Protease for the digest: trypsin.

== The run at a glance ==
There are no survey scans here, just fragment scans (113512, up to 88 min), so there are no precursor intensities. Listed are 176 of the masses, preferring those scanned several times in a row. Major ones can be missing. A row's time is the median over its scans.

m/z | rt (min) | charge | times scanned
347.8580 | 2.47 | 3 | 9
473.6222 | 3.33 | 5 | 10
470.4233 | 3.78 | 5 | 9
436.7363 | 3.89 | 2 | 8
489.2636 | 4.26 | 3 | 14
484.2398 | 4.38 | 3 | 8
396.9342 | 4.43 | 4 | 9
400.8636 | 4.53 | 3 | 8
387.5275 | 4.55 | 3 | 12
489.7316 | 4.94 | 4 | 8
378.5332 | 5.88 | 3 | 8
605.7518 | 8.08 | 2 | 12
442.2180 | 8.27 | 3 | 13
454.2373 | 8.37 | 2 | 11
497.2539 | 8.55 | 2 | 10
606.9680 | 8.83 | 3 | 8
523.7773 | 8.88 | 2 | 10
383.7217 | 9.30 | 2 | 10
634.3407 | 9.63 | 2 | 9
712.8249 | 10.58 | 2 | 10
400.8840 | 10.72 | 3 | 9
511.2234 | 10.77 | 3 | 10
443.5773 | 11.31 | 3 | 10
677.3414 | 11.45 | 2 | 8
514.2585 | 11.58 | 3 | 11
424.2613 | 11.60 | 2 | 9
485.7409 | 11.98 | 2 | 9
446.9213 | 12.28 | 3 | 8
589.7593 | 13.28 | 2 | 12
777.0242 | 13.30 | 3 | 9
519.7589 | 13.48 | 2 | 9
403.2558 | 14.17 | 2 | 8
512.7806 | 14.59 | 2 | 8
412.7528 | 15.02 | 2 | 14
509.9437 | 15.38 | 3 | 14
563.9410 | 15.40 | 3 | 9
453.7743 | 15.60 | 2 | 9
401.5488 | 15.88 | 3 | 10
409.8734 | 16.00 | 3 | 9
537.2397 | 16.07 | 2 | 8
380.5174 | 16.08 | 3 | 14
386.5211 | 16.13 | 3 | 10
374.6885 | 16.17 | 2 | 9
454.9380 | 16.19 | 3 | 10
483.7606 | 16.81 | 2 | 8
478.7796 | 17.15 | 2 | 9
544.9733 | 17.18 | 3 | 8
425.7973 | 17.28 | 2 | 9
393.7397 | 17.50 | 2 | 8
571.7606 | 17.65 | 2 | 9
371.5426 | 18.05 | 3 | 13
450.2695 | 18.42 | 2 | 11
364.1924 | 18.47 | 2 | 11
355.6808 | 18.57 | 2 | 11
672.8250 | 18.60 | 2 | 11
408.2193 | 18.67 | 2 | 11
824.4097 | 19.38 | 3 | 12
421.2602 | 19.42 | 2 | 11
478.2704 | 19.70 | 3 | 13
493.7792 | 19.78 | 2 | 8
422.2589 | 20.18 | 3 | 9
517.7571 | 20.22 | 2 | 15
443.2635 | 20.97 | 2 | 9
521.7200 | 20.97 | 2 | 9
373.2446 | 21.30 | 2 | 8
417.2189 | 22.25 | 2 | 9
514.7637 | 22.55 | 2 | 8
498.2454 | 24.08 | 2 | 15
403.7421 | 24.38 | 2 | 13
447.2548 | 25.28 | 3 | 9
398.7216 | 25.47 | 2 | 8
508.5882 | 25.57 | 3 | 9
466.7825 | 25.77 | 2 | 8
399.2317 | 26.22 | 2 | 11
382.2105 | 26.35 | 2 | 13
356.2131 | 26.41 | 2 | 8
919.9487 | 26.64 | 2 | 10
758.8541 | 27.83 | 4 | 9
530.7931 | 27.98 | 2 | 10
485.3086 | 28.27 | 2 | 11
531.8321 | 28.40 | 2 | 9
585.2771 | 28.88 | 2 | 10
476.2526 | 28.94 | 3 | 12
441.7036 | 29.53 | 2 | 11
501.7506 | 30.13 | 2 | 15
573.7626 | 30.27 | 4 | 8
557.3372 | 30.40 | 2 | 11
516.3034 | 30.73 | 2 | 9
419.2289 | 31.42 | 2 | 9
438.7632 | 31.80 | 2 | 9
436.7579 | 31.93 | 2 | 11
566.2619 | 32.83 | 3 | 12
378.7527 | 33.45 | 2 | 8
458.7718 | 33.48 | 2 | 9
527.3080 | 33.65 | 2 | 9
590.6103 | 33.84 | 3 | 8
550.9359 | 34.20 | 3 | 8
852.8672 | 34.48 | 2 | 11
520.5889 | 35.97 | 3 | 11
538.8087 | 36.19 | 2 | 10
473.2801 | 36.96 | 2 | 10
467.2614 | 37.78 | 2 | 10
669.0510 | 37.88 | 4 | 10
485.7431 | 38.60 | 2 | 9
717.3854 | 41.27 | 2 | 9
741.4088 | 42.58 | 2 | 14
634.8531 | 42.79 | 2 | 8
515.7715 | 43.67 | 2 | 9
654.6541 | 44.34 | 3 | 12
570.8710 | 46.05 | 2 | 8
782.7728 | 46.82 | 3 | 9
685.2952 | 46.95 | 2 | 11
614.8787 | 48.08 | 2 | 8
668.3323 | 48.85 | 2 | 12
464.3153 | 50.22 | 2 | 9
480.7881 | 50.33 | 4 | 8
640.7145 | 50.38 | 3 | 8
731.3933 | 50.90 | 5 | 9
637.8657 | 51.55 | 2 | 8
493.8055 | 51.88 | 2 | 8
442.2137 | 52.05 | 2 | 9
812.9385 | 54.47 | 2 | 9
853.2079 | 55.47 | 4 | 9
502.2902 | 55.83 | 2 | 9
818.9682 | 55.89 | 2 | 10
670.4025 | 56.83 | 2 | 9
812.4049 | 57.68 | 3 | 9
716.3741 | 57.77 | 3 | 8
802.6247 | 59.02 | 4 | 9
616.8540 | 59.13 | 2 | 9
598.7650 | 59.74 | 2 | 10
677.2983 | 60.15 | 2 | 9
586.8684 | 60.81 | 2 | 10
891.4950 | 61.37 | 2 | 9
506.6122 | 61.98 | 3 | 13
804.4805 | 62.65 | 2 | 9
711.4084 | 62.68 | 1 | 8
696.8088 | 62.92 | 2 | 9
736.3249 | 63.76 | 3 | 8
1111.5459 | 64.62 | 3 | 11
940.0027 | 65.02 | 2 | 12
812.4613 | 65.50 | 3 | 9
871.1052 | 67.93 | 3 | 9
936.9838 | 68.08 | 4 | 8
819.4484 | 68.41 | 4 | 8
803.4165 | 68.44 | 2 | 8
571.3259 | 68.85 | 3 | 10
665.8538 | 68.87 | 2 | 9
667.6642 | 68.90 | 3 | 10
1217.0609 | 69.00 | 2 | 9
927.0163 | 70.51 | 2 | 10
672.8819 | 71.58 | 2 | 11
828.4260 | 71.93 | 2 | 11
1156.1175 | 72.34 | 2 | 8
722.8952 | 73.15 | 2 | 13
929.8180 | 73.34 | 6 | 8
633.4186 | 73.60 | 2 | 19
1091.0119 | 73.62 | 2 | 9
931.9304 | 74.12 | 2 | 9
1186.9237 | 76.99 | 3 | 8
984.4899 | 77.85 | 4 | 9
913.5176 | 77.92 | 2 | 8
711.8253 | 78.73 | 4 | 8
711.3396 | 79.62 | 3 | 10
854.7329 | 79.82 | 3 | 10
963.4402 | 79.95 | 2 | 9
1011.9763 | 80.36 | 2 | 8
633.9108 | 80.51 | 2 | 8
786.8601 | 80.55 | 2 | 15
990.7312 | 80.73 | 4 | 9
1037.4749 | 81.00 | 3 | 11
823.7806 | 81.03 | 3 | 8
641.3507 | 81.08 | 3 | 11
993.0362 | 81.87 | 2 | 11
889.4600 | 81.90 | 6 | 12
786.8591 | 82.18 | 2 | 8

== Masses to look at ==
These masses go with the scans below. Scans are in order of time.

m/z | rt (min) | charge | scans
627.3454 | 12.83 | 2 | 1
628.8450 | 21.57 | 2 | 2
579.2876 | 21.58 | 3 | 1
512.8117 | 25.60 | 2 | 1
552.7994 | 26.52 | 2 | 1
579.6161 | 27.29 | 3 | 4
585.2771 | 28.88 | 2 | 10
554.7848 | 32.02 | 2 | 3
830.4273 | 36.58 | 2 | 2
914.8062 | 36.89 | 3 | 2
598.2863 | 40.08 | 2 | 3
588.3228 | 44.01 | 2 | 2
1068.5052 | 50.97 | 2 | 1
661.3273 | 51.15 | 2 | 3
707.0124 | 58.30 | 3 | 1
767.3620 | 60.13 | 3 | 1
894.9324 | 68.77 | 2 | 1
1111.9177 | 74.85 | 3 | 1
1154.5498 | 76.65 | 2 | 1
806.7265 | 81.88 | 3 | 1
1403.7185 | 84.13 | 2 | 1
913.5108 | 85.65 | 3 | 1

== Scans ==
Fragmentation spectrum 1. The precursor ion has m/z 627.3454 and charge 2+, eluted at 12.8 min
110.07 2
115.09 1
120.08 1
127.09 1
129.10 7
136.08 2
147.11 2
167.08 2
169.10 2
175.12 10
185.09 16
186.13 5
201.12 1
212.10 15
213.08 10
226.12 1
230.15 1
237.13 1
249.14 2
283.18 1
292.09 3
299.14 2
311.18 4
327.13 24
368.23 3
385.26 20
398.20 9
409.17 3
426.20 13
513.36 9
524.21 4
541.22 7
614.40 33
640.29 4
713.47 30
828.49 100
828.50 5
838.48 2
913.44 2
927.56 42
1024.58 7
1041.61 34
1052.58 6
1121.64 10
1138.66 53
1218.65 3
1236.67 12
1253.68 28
Peptide call: DPNVDVTKPLR 0.99
Annotation:
- y1, 175.12
- y3, 385.26
- y4, 513.36
- y5, 614.40
- y6, 713.47
- y7, 828.49
- y8, 927.56
- y9, 1041.61
- y10, 1138.66
- b3, 327.13
- b4, 426.20
- b5, 541.22
- b6, 640.29
- y3-17, 368.23
- y9-17, 1024.58
- y10-17, 1121.64
- b4-17, 409.17
- a2, 185.09
- a3, 299.14
- a4, 398.20
- precursor, 1253.68
- internal VT, 201.12
- internal PN, 212.10
- internal TK, 230.15

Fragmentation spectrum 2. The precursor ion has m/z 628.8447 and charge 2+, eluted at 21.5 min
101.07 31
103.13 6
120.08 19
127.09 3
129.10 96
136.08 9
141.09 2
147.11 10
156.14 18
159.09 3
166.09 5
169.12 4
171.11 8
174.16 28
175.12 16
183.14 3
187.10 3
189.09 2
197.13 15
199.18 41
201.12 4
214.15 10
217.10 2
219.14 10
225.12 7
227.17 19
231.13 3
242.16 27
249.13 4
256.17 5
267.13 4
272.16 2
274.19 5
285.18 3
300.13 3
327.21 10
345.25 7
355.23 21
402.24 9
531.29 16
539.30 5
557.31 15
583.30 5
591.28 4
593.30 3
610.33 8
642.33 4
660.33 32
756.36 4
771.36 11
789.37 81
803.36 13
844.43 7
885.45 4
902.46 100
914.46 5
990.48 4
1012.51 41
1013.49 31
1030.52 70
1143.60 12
Peptide call: ILQIEEEQVR 0.99
Annotation:
- y1, 175.12
- y2, 274.19
- y3, 402.24
- y4, 531.29
- y5, 660.33
- y6, 789.37
- y7, 902.46
- y8, 1030.52
- y9, 1143.60
- b2, 227.17
- b3, 355.23
- y5-18, 642.33
- y6-18, 771.36
- y8-18, 1012.51
- y8-17, 1013.49
- a2, 199.18
- imm. Q, 101.07

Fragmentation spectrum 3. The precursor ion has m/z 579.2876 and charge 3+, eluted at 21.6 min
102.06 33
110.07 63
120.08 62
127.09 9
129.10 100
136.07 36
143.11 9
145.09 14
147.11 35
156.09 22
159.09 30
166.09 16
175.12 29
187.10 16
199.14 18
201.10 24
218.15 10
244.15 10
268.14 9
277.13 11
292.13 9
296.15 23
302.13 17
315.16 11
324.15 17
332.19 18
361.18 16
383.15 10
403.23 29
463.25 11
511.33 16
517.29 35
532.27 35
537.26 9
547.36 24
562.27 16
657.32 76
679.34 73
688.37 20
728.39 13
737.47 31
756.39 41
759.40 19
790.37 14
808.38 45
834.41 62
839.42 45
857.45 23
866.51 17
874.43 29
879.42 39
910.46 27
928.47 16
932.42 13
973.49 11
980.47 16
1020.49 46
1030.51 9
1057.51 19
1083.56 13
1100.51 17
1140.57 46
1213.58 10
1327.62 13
Peptide call: KLNGEDVTAEFEANAK 0.99
Annotation:
- y2, 218.15
- y3, 332.19
- y4, 403.23
- y5, 532.27
- y6, 679.34
- y7, 808.38
- y8, 879.42
- y9, 980.47
- b6, 657.32
- b7, 756.39
- b8, 857.45
- b9, 928.47
- b10, 1057.51
- y7-18, 790.37
- b8-18, 839.42
- b9-18, 910.46
- a7, 728.39
- imm. E, 102.06
- imm. F, 120.08

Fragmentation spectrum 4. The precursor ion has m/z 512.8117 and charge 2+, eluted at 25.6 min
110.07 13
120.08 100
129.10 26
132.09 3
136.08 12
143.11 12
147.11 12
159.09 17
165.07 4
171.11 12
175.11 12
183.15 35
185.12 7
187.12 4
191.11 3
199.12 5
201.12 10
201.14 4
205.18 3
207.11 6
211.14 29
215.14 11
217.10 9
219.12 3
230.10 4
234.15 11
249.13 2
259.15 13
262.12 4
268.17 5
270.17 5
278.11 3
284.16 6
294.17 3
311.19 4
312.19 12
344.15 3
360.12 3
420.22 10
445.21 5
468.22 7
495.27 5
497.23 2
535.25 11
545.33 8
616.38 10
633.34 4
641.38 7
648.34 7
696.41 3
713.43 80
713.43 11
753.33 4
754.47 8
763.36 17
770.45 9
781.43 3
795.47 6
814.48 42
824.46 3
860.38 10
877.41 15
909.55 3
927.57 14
Peptide call: PLTPASGLIR 0.99
Annotation:
- y5, 545.33
- y6, 616.38
- y7, 713.43
- y8, 814.48
- y9, 927.57
- b2, 211.14
- b3, 312.19
- y7-17, 696.41
- y9-18, 909.55
- a2, 183.15

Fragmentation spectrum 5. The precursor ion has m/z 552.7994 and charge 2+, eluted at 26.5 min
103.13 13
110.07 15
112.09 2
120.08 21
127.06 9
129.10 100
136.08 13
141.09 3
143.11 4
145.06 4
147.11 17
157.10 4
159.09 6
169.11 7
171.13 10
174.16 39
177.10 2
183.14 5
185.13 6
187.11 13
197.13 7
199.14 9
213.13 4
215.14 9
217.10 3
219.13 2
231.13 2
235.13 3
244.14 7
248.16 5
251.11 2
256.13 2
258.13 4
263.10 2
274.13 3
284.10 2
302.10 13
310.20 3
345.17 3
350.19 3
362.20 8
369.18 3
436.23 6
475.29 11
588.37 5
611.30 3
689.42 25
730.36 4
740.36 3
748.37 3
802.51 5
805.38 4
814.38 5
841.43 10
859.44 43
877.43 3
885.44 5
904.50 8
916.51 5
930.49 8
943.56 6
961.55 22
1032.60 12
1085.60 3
Peptide call: GDEITILNTK selected as M+1 0.99
Annotation:
- y1, 147.11
- y2, 248.16
- y3, 362.20
- y4, 475.29
- y5, 588.37
- y6, 689.42
- y7, 802.51
- b3, 302.10
- y1-18, 129.10
- y2-17, 231.13
- y3-17, 345.17
- b6-18, 611.30
- a2, 145.06

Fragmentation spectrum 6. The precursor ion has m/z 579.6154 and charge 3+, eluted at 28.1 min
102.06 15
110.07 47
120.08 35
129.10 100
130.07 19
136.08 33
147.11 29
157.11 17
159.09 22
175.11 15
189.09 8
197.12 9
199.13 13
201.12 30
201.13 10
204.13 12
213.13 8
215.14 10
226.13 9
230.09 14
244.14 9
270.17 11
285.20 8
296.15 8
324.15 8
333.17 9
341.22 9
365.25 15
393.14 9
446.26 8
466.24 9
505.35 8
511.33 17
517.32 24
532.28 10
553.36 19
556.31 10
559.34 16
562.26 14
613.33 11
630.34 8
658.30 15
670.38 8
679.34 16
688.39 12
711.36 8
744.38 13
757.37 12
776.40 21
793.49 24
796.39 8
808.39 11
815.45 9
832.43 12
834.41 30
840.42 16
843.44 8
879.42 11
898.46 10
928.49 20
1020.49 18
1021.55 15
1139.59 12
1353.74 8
Relative to scan 3, the neutral mass is about 0.98 Da heavier. Shared peaks include that scan's y5, y6, y7 and y8. Shifted by that mass: that scan's b6 to 658.30, b7 to 757.37.
Peptide call: KLN[Deamidated]GEDVTAEFEANAK 0.85
Annotation:
- y1, 147.11
- y5, 532.28
- y6, 679.34
- y7, 808.39
- y8, 879.42
- b6, 658.30
- b7, 757.37
- y1-18, 129.10
- b8-18, 840.42
- imm. E, 102.06
- imm. F, 120.08

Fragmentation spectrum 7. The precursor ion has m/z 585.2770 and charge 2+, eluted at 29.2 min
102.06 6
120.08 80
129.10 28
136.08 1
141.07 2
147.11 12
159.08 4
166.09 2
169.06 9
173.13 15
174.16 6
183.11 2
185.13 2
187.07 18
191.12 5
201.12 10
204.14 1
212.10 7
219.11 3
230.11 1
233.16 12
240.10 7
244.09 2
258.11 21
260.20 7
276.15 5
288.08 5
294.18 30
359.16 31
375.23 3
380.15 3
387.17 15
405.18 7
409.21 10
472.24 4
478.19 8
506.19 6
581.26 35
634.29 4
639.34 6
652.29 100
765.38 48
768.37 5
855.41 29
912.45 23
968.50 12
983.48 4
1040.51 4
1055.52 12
Peptide call: EGAFIAGDDFK 0.99
Annotation:
- y1, 147.11
- y2, 294.18
- y3, 409.21
- y5, 581.26
- y6, 652.29
- y7, 765.38
- y8, 912.45
- y9, 983.48
- y10, 1040.51
- b2, 187.07
- b3, 258.11
- b4, 405.18
- y1-18, 129.10
- y6-18, 634.29
- b2-18, 169.06
- b3-18, 240.10
- b4-18, 387.17
- a1, 102.06
- a2, 159.08
- a3, 230.11
- internal IA, 185.13
- internal AF-28, 191.12
- internal AF, 219.11
- internal AGD, 244.09
- internal GDD, 288.08
- imm. F, 120.08
Likely co-fragmented peptide: LSISETYDLK, 2+, precursor 584.81. Ions: b2 201.12, y2 260.20, y3 375.23, y5 639.34, y7 855.41, y8 968.50, y9 1055.52

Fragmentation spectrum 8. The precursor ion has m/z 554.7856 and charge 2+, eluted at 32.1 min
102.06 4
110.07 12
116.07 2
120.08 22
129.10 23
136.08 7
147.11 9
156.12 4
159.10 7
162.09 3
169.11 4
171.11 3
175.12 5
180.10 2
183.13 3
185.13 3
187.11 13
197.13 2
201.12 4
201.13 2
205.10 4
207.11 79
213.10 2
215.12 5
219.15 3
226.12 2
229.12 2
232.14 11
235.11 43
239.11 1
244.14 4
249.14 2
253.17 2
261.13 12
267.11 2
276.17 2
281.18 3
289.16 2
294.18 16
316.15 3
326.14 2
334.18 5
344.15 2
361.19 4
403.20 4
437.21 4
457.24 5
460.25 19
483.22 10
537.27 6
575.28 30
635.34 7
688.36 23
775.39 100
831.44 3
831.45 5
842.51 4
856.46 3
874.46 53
Peptide call: SFVSIDVEGR 0.99
Annotation:
- y1, 175.12
- y2, 232.14
- y3, 361.19
- y4, 460.25
- y5, 575.28
- y6, 688.36
- y7, 775.39
- y8, 874.46
- b2, 235.11
- b3, 334.18
- y2-17, 215.12
- y3-17, 344.15
- y8-18, 856.46
- b4-18, 403.20
- a2, 207.11
- internal VS, 187.11
- internal SI, 201.12
- internal ID, 229.12
- internal SID, 316.15
- imm. E, 102.06
- imm. F, 120.08

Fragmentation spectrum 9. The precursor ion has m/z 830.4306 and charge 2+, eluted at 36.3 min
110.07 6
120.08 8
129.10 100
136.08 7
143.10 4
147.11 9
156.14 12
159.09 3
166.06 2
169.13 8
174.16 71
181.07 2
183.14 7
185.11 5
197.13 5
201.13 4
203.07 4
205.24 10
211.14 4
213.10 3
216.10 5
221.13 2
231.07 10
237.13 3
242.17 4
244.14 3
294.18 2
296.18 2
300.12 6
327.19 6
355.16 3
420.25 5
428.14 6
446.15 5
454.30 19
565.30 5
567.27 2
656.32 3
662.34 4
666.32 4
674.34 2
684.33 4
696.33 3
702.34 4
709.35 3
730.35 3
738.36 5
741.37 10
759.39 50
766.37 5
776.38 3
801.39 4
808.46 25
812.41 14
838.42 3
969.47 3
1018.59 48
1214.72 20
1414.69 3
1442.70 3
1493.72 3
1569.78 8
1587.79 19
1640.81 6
Peptide call: DDSQPVPLPEQPPIK 0.80
Annotation:
- y4, 454.30
- y7, 808.46
- y9, 1018.59
- y11, 1214.72
- b4, 446.15
- y1-18, 129.10
- b4-18, 428.14
- a2, 203.07
- internal PVP, 294.18
- internal PEQ, 355.16
- internal PLPEQ, 565.30

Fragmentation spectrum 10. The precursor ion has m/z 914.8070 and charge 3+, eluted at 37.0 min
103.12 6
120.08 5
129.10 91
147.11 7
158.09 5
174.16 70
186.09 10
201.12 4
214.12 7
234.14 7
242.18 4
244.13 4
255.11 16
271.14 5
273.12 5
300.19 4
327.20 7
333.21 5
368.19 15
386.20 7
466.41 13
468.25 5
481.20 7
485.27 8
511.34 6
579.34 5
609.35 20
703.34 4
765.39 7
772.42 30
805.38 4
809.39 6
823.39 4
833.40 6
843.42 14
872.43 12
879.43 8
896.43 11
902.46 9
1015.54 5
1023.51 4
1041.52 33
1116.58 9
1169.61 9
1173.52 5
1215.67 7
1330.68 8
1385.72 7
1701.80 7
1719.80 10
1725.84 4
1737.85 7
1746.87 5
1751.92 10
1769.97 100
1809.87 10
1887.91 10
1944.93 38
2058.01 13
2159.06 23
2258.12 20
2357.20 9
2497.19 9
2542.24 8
Peptide call: NASLVVTLGGSPENAYKPGDPNEVVSK 0.99
Annotation:
- y1, 147.11
- y2, 234.14
- y3, 333.21
- y7, 772.42
- y10, 1041.52
- y11, 1169.61
- y16(2+), 872.43
- y18, 1887.91
- y19, 1944.93
- y20, 2058.01
- y21, 2159.06
- y22, 2258.12
- y23, 2357.20
- b2, 186.09
- b3, 273.12
- b4, 386.20
- b5, 485.27
- y1-18, 129.10
- y10-18, 1023.51
- y13-18, 1385.72
- y16-18, 1725.84
- b3-18, 255.11
- b4-18, 368.19
- b5-17, 468.25
- a2, 158.09
- internal SLV, 300.19
- internal PGDPN, 481.20
- internal PENAYK, 703.34

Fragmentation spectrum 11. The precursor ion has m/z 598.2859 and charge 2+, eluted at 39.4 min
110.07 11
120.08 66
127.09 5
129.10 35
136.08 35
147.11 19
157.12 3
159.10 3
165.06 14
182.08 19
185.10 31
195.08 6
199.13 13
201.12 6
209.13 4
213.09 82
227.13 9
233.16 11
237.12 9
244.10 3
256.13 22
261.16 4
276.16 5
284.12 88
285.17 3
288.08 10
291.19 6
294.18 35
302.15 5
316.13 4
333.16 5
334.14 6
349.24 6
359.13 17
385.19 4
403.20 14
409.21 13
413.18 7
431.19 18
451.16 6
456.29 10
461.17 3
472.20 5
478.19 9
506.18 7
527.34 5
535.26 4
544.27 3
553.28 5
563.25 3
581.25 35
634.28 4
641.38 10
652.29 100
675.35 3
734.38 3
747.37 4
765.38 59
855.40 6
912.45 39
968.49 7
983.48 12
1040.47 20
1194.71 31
Compared with scan 7, this peptide measures about 26.02 Da heavier. Recurring here: scan 7's y2, y3, y5, y6, y7, y8 and y9. Shifted by that mass: scan 7's b2 to 213.09, b3 to 284.12, b4 to 431.19.
Peptide call: [Delta:H(2)C(2)]-EGAFIAGDDFK 0.90
Annotation:
- y2, 294.18
- y3, 409.21
- y5, 581.25
- y6, 652.29
- y7, 765.38
- y8, 912.45
- y9, 983.48
- b2, 213.09
- b3, 284.12
- b4, 431.19
- y5-18, 563.25
- y6-18, 634.28
- y7-18, 747.37
- b2-18, 195.08
- b4-18, 413.18
- a3, 256.13
- a4, 403.20
- internal FI-28, 233.16
- internal FI, 261.16
- internal GDD, 288.08
- imm. F, 120.08

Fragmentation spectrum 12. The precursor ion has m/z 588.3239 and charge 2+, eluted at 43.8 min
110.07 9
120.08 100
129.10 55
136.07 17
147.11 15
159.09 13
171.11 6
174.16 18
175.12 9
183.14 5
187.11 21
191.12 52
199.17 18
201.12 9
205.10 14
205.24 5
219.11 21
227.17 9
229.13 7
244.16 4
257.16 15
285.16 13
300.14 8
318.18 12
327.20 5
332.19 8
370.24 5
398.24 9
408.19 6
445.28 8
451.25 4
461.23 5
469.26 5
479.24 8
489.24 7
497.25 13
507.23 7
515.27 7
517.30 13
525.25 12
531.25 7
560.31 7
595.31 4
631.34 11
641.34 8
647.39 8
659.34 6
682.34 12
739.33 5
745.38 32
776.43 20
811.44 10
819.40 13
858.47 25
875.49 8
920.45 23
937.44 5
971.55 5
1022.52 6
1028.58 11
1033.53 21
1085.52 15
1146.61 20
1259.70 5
Peptide call: FGLLNADLGQK 0.99
Annotation:
- y3, 332.19
- y5, 560.31
- y6, 631.34
- y7, 745.38
- y8, 858.47
- y9, 971.55
- y10, 1028.58
- b2, 205.10
- b3, 318.18
- y2-18, 257.16
- internal GLLN, 398.24
- imm. F, 120.08

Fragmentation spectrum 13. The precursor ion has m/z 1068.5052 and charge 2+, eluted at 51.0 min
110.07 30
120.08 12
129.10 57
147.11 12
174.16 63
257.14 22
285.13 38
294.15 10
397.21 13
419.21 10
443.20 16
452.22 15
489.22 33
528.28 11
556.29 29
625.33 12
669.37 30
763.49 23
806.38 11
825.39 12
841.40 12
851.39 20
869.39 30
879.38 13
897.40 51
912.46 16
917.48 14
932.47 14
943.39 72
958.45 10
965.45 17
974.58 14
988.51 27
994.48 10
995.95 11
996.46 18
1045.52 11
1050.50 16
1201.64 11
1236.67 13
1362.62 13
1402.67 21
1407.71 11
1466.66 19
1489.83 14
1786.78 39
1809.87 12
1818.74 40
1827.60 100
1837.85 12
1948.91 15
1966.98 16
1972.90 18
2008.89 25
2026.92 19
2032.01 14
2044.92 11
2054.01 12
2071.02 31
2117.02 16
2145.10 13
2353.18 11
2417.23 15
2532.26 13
Peptide call: HFSALIGWNDLDNSISAM[Oxidation]K selected as M+1 0.60 / HFSALIGWN[Deamidated]DLDNSISAM[Oxidation]K 0.25
A deamidated peptide is hard to tell from a heavier isotope of the unmodified one.
Annotation, assuming the first:
- y1, 147.11
- y4, 452.22
- y9, 994.48
- y13, 1466.66
- b2, 285.13
- b4, 443.20
- b5, 556.29
- b6, 669.37
- y1-18, 129.10
- y10-64, 1045.52
- a2, 257.14
- imm. H, 110.07
- imm. F, 120.08

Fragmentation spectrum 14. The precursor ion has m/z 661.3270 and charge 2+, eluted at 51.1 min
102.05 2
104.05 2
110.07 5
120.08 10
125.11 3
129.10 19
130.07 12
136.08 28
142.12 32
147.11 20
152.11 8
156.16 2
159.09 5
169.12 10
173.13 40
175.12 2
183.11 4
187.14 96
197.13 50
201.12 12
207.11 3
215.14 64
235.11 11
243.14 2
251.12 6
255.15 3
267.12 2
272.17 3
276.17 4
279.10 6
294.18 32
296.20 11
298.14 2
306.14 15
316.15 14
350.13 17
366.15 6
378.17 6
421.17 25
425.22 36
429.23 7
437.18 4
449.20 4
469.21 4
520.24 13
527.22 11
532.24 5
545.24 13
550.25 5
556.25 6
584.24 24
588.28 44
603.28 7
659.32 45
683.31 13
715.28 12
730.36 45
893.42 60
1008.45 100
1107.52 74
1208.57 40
Peptide call: ITVDYAAYMFK 0.99
Annotation:
- y1, 147.11
- y2, 294.18
- y3, 425.22
- y4, 588.28
- y5, 659.32
- y6, 730.36
- y7, 893.42
- y8, 1008.45
- y9, 1107.52
- y10, 1208.57
- b2, 215.14
- b4, 429.23
- y2-18, 276.17
- b2-18, 197.13
- b3-18, 296.20
- a2, 187.14
- internal YA-28, 207.11
- internal YA, 235.11
- internal DY, 279.10
- internal YAA, 306.14
- internal TVD, 316.15
- internal DYA, 350.13
- internal AYM, 366.15
- internal VDY, 378.17
- internal DYAA, 421.17
- internal AAYM, 437.18
- internal VDYA, 449.20
- internal YAAY, 469.21
- imm. M, 104.05
- imm. F, 120.08
- imm. Y, 136.08

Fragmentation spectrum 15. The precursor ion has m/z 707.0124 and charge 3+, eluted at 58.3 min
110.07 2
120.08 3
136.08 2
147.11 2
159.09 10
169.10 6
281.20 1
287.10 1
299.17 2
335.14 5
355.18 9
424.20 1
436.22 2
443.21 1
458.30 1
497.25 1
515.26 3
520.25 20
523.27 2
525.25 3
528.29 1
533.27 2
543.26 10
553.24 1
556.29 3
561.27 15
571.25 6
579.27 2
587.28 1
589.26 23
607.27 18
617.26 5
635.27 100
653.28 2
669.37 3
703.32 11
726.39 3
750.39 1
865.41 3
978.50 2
Peptide call: HFSALIGWNDLDNSISAMK 0.90
Annotation:
- y4, 436.22
- y7, 750.39
- y8, 865.41
- y9, 978.50
- b4, 443.21
- b5, 556.29
- b6, 669.37
- b7, 726.39
- y8-18(2+), 424.20
- a5, 528.29
- imm. H, 110.07
- imm. F, 120.08
- imm. W, 159.09

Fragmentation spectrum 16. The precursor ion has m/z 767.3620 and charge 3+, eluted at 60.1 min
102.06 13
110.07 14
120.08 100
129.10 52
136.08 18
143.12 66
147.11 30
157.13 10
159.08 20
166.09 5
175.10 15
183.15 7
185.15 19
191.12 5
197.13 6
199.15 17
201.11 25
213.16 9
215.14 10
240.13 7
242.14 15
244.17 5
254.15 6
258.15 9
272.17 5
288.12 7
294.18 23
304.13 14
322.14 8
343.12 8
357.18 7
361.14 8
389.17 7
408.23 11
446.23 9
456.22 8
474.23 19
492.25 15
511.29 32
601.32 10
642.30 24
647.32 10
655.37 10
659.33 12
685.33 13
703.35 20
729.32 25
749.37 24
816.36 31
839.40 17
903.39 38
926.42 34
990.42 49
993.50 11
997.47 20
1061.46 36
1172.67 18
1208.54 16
Peptide call: GISSFIVTSAEFASSSSSM[Oxidation]NFK 0.99
Annotation:
- y2, 294.18
- y3, 408.23
- y5, 642.30
- y6, 729.32
- y7, 816.36
- y8, 903.39
- y9, 990.42
- y10, 1061.46
- y11, 1208.54
- b3, 258.15
- b5, 492.25
- y9-64, 926.42
- b3-18, 240.13
- a2, 143.12
- internal IV, 213.16
- internal SAE, 288.12
- internal SSF-18, 304.13
- internal SSF, 322.14
- internal TSAE, 389.17
- imm. E, 102.06
- imm. F, 120.08

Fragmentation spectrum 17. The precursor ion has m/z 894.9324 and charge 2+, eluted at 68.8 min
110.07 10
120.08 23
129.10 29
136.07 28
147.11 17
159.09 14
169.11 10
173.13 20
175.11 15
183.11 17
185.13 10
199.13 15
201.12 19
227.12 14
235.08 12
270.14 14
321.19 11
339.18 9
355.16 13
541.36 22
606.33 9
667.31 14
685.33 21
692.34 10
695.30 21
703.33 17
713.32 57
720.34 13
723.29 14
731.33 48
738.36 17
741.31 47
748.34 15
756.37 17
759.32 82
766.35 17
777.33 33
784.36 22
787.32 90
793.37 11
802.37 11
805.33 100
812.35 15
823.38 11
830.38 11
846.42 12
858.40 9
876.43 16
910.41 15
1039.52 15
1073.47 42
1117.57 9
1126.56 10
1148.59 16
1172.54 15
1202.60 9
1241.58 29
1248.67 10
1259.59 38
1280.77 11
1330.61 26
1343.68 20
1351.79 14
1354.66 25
Peptide call: LSSGLASVYSMASDMIR selected as M+1 0.90
Annotation:
- y6, 692.34
- y7, 823.38
- y8, 910.41
- y9, 1073.47
- y10, 1172.54
- y11, 1259.59
- y12, 1330.61
- b2, 201.12
- b2-18, 183.11
- b3-18, 270.14
- a2, 173.13
- imm. Y, 136.07

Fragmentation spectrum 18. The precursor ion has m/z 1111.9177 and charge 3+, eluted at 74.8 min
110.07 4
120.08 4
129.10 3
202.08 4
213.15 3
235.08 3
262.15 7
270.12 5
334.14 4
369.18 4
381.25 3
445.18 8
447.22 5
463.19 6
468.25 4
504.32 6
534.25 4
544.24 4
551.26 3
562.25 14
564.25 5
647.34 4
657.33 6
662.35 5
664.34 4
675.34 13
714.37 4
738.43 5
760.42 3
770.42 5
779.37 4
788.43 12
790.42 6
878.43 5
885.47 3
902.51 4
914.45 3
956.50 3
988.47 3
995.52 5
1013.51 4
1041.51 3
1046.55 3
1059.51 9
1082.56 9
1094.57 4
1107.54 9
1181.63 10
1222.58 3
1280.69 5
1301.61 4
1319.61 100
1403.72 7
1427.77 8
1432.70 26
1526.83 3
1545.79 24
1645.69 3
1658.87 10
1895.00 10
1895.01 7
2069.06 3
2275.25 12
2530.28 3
Peptide call: IVFQGEADQAPGIIPGDVVFVVSEQPHPLFK 0.90
Annotation:
- y4, 504.32
- y6, 738.43
- y9, 1082.56
- y10, 1181.63
- y11, 1280.69
- y12, 1427.77
- y13, 1526.83
- y17, 1895.01
- y21, 2275.25
- b9, 988.47
- b10, 1059.51
- b6-17, 657.33
- b10-18, 1041.51
- internal PGDV, 369.18
- internal PGII, 381.25
- internal PGDVV, 468.25
- imm. H, 110.07
- imm. F, 120.08

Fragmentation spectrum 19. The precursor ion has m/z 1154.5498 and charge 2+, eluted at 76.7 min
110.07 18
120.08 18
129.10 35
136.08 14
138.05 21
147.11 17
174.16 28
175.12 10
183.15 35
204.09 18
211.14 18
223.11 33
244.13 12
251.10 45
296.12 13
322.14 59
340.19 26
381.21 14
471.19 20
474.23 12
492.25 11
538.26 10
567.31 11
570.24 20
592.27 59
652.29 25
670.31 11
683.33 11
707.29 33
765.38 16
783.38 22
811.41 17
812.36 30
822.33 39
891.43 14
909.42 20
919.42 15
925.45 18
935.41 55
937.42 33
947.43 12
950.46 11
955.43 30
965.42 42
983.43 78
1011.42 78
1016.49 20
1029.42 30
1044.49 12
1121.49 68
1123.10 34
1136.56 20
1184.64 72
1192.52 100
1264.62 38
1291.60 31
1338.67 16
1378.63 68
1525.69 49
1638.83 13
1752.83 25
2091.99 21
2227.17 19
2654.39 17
Peptide call: ESPIEGGLFSVAWLDDGEGSSR 0.90
Annotation:
- y1, 175.12
- y6, 592.27
- y7, 707.29
- y8, 822.33
- y9, 935.41
- y10, 1121.49
- y11, 1192.52
- y12, 1291.60
- y13, 1378.63
- y14, 1525.69
- y17, 1752.83
- y20, 2091.99
- b7, 670.31
- b8, 783.38
- b3-18, 296.12
- b5-18, 538.26
- b7-18, 652.29
- b8-18, 765.38
- internal PIE, 340.19
- internal PIEGGL, 567.31
- imm. F, 120.08

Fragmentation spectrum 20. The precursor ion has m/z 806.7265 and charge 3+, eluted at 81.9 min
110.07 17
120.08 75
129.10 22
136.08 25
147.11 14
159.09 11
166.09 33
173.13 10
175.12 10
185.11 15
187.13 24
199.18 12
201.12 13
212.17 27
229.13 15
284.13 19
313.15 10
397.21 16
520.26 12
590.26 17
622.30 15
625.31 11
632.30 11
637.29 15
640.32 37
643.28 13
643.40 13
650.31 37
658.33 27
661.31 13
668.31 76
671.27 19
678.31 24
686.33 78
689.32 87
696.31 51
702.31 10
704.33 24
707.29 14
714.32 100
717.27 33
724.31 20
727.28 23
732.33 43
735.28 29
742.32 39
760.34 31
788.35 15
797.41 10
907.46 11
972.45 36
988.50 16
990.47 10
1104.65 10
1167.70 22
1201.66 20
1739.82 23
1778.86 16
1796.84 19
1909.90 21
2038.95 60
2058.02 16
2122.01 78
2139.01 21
Peptide call: KGSMADVPADLM[Oxidation]EQIHGLETLF 0.75
Annotation:
- y1, 166.09
- b6, 590.26
- b7, 689.32
- b10, 972.45
- b16, 1739.82
- b17, 1796.84
- b18, 1909.90
- b19, 2038.95
- y11-18(2+), 658.33
- b17-18, 1778.86
- b20-18, 2122.01
- internal PAD, 284.13
- internal PADL, 397.21
- imm. H, 110.07
- imm. F, 120.08

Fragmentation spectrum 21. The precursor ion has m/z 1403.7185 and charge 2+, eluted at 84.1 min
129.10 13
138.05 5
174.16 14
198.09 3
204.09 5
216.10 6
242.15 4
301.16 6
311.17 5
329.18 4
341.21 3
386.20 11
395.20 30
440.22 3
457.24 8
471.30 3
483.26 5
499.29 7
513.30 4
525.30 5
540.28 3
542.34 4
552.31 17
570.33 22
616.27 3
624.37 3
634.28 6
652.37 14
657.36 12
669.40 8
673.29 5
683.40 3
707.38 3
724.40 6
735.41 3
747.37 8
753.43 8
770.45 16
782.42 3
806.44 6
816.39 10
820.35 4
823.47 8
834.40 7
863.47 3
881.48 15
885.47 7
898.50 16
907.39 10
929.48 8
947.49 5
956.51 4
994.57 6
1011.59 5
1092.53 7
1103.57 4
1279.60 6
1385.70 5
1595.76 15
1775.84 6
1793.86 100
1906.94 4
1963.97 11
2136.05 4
Peptide call: NTIGLAVTAGIPTPAFSTALSFYDGYR selected as M+3 0.99
Annotation:
- y3, 395.20
- y5, 673.29
- y6, 820.35
- y7, 907.39
- y11, 1279.60
- b2, 216.10
- b3, 329.18
- b4, 386.20
- b5, 499.29
- b6, 570.33
- b7, 669.40
- b8, 770.45
- b10, 898.50
- b11, 1011.59
- y16-17, 1775.84
- b2-18, 198.09
- b3-18, 311.17
- b6-18, 552.31
- b7-17, 652.37
- b8-17, 753.43
- b9-18, 823.47
- b10-17, 881.48
- b11-17, 994.57
- internal GLA, 242.15

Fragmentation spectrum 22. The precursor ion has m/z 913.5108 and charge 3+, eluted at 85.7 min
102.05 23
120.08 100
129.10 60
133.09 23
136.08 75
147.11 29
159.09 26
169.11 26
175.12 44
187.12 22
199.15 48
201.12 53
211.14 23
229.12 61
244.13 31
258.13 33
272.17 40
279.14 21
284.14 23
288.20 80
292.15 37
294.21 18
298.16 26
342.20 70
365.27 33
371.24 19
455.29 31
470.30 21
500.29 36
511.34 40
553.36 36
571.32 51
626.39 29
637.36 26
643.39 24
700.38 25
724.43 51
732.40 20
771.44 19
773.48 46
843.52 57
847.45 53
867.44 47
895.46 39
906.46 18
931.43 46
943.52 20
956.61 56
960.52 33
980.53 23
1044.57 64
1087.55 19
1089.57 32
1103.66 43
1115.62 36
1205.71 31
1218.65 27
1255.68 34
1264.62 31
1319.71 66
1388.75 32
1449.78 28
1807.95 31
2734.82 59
Peptide call: DLLLLDVAPLSLGVGM[Oxidation]AGDVFGVVVPR 0.90
Annotation:
- y1, 175.12
- y2, 272.17
- y3, 371.24
- y4, 470.30
- y6, 626.39
- y7, 773.48
- y10, 1044.57
- y11, 1115.62
- y19(2+), 943.52
- y25(2+), 1255.68
- b2, 229.12
- b3, 342.20
- b4, 455.29
- imm. F, 120.08

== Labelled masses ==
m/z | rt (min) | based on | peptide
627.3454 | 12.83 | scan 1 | DPNVDVTKPLR
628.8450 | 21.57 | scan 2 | ILQIEEEQVR
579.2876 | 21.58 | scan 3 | KLNGEDVTAEFEANAK
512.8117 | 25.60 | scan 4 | PLTPASGLIR
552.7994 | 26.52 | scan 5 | GDEITILNTK selected as M+1
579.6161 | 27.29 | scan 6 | KLN[Deamidated]GEDVTAEFEANAK
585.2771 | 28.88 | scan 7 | EGAFIAGDDFK
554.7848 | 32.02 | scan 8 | SFVSIDVEGR
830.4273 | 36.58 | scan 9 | DDSQPVPLPEQPPIK (uncertain)
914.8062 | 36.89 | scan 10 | NASLVVTLGGSPENAYKPGDPNEVVSK
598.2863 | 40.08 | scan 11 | [Delta:H(2)C(2)]-EGAFIAGDDFK
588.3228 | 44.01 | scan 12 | FGLLNADLGQK
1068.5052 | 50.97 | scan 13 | HFSALIGWNDLDNSISAM[Oxidation]K selected as M+1 (uncertain)
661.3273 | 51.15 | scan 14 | ITVDYAAYMFK
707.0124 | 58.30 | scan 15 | HFSALIGWNDLDNSISAMK
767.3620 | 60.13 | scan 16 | GISSFIVTSAEFASSSSSM[Oxidation]NFK
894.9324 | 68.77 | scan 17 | LSSGLASVYSMASDMIR selected as M+1
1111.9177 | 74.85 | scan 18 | IVFQGEADQAPGIIPGDVVFVVSEQPHPLFK
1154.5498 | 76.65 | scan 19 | ESPIEGGLFSVAWLDDGEGSSR
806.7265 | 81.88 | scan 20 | KGSMADVPADLM[Oxidation]EQIHGLETLF (uncertain)
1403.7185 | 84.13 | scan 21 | NTIGLAVTAGIPTPAFSTALSFYDGYR selected as M+3
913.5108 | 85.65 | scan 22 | DLLLLDVAPLSLGVGM[Oxidation]AGDVFGVVVPR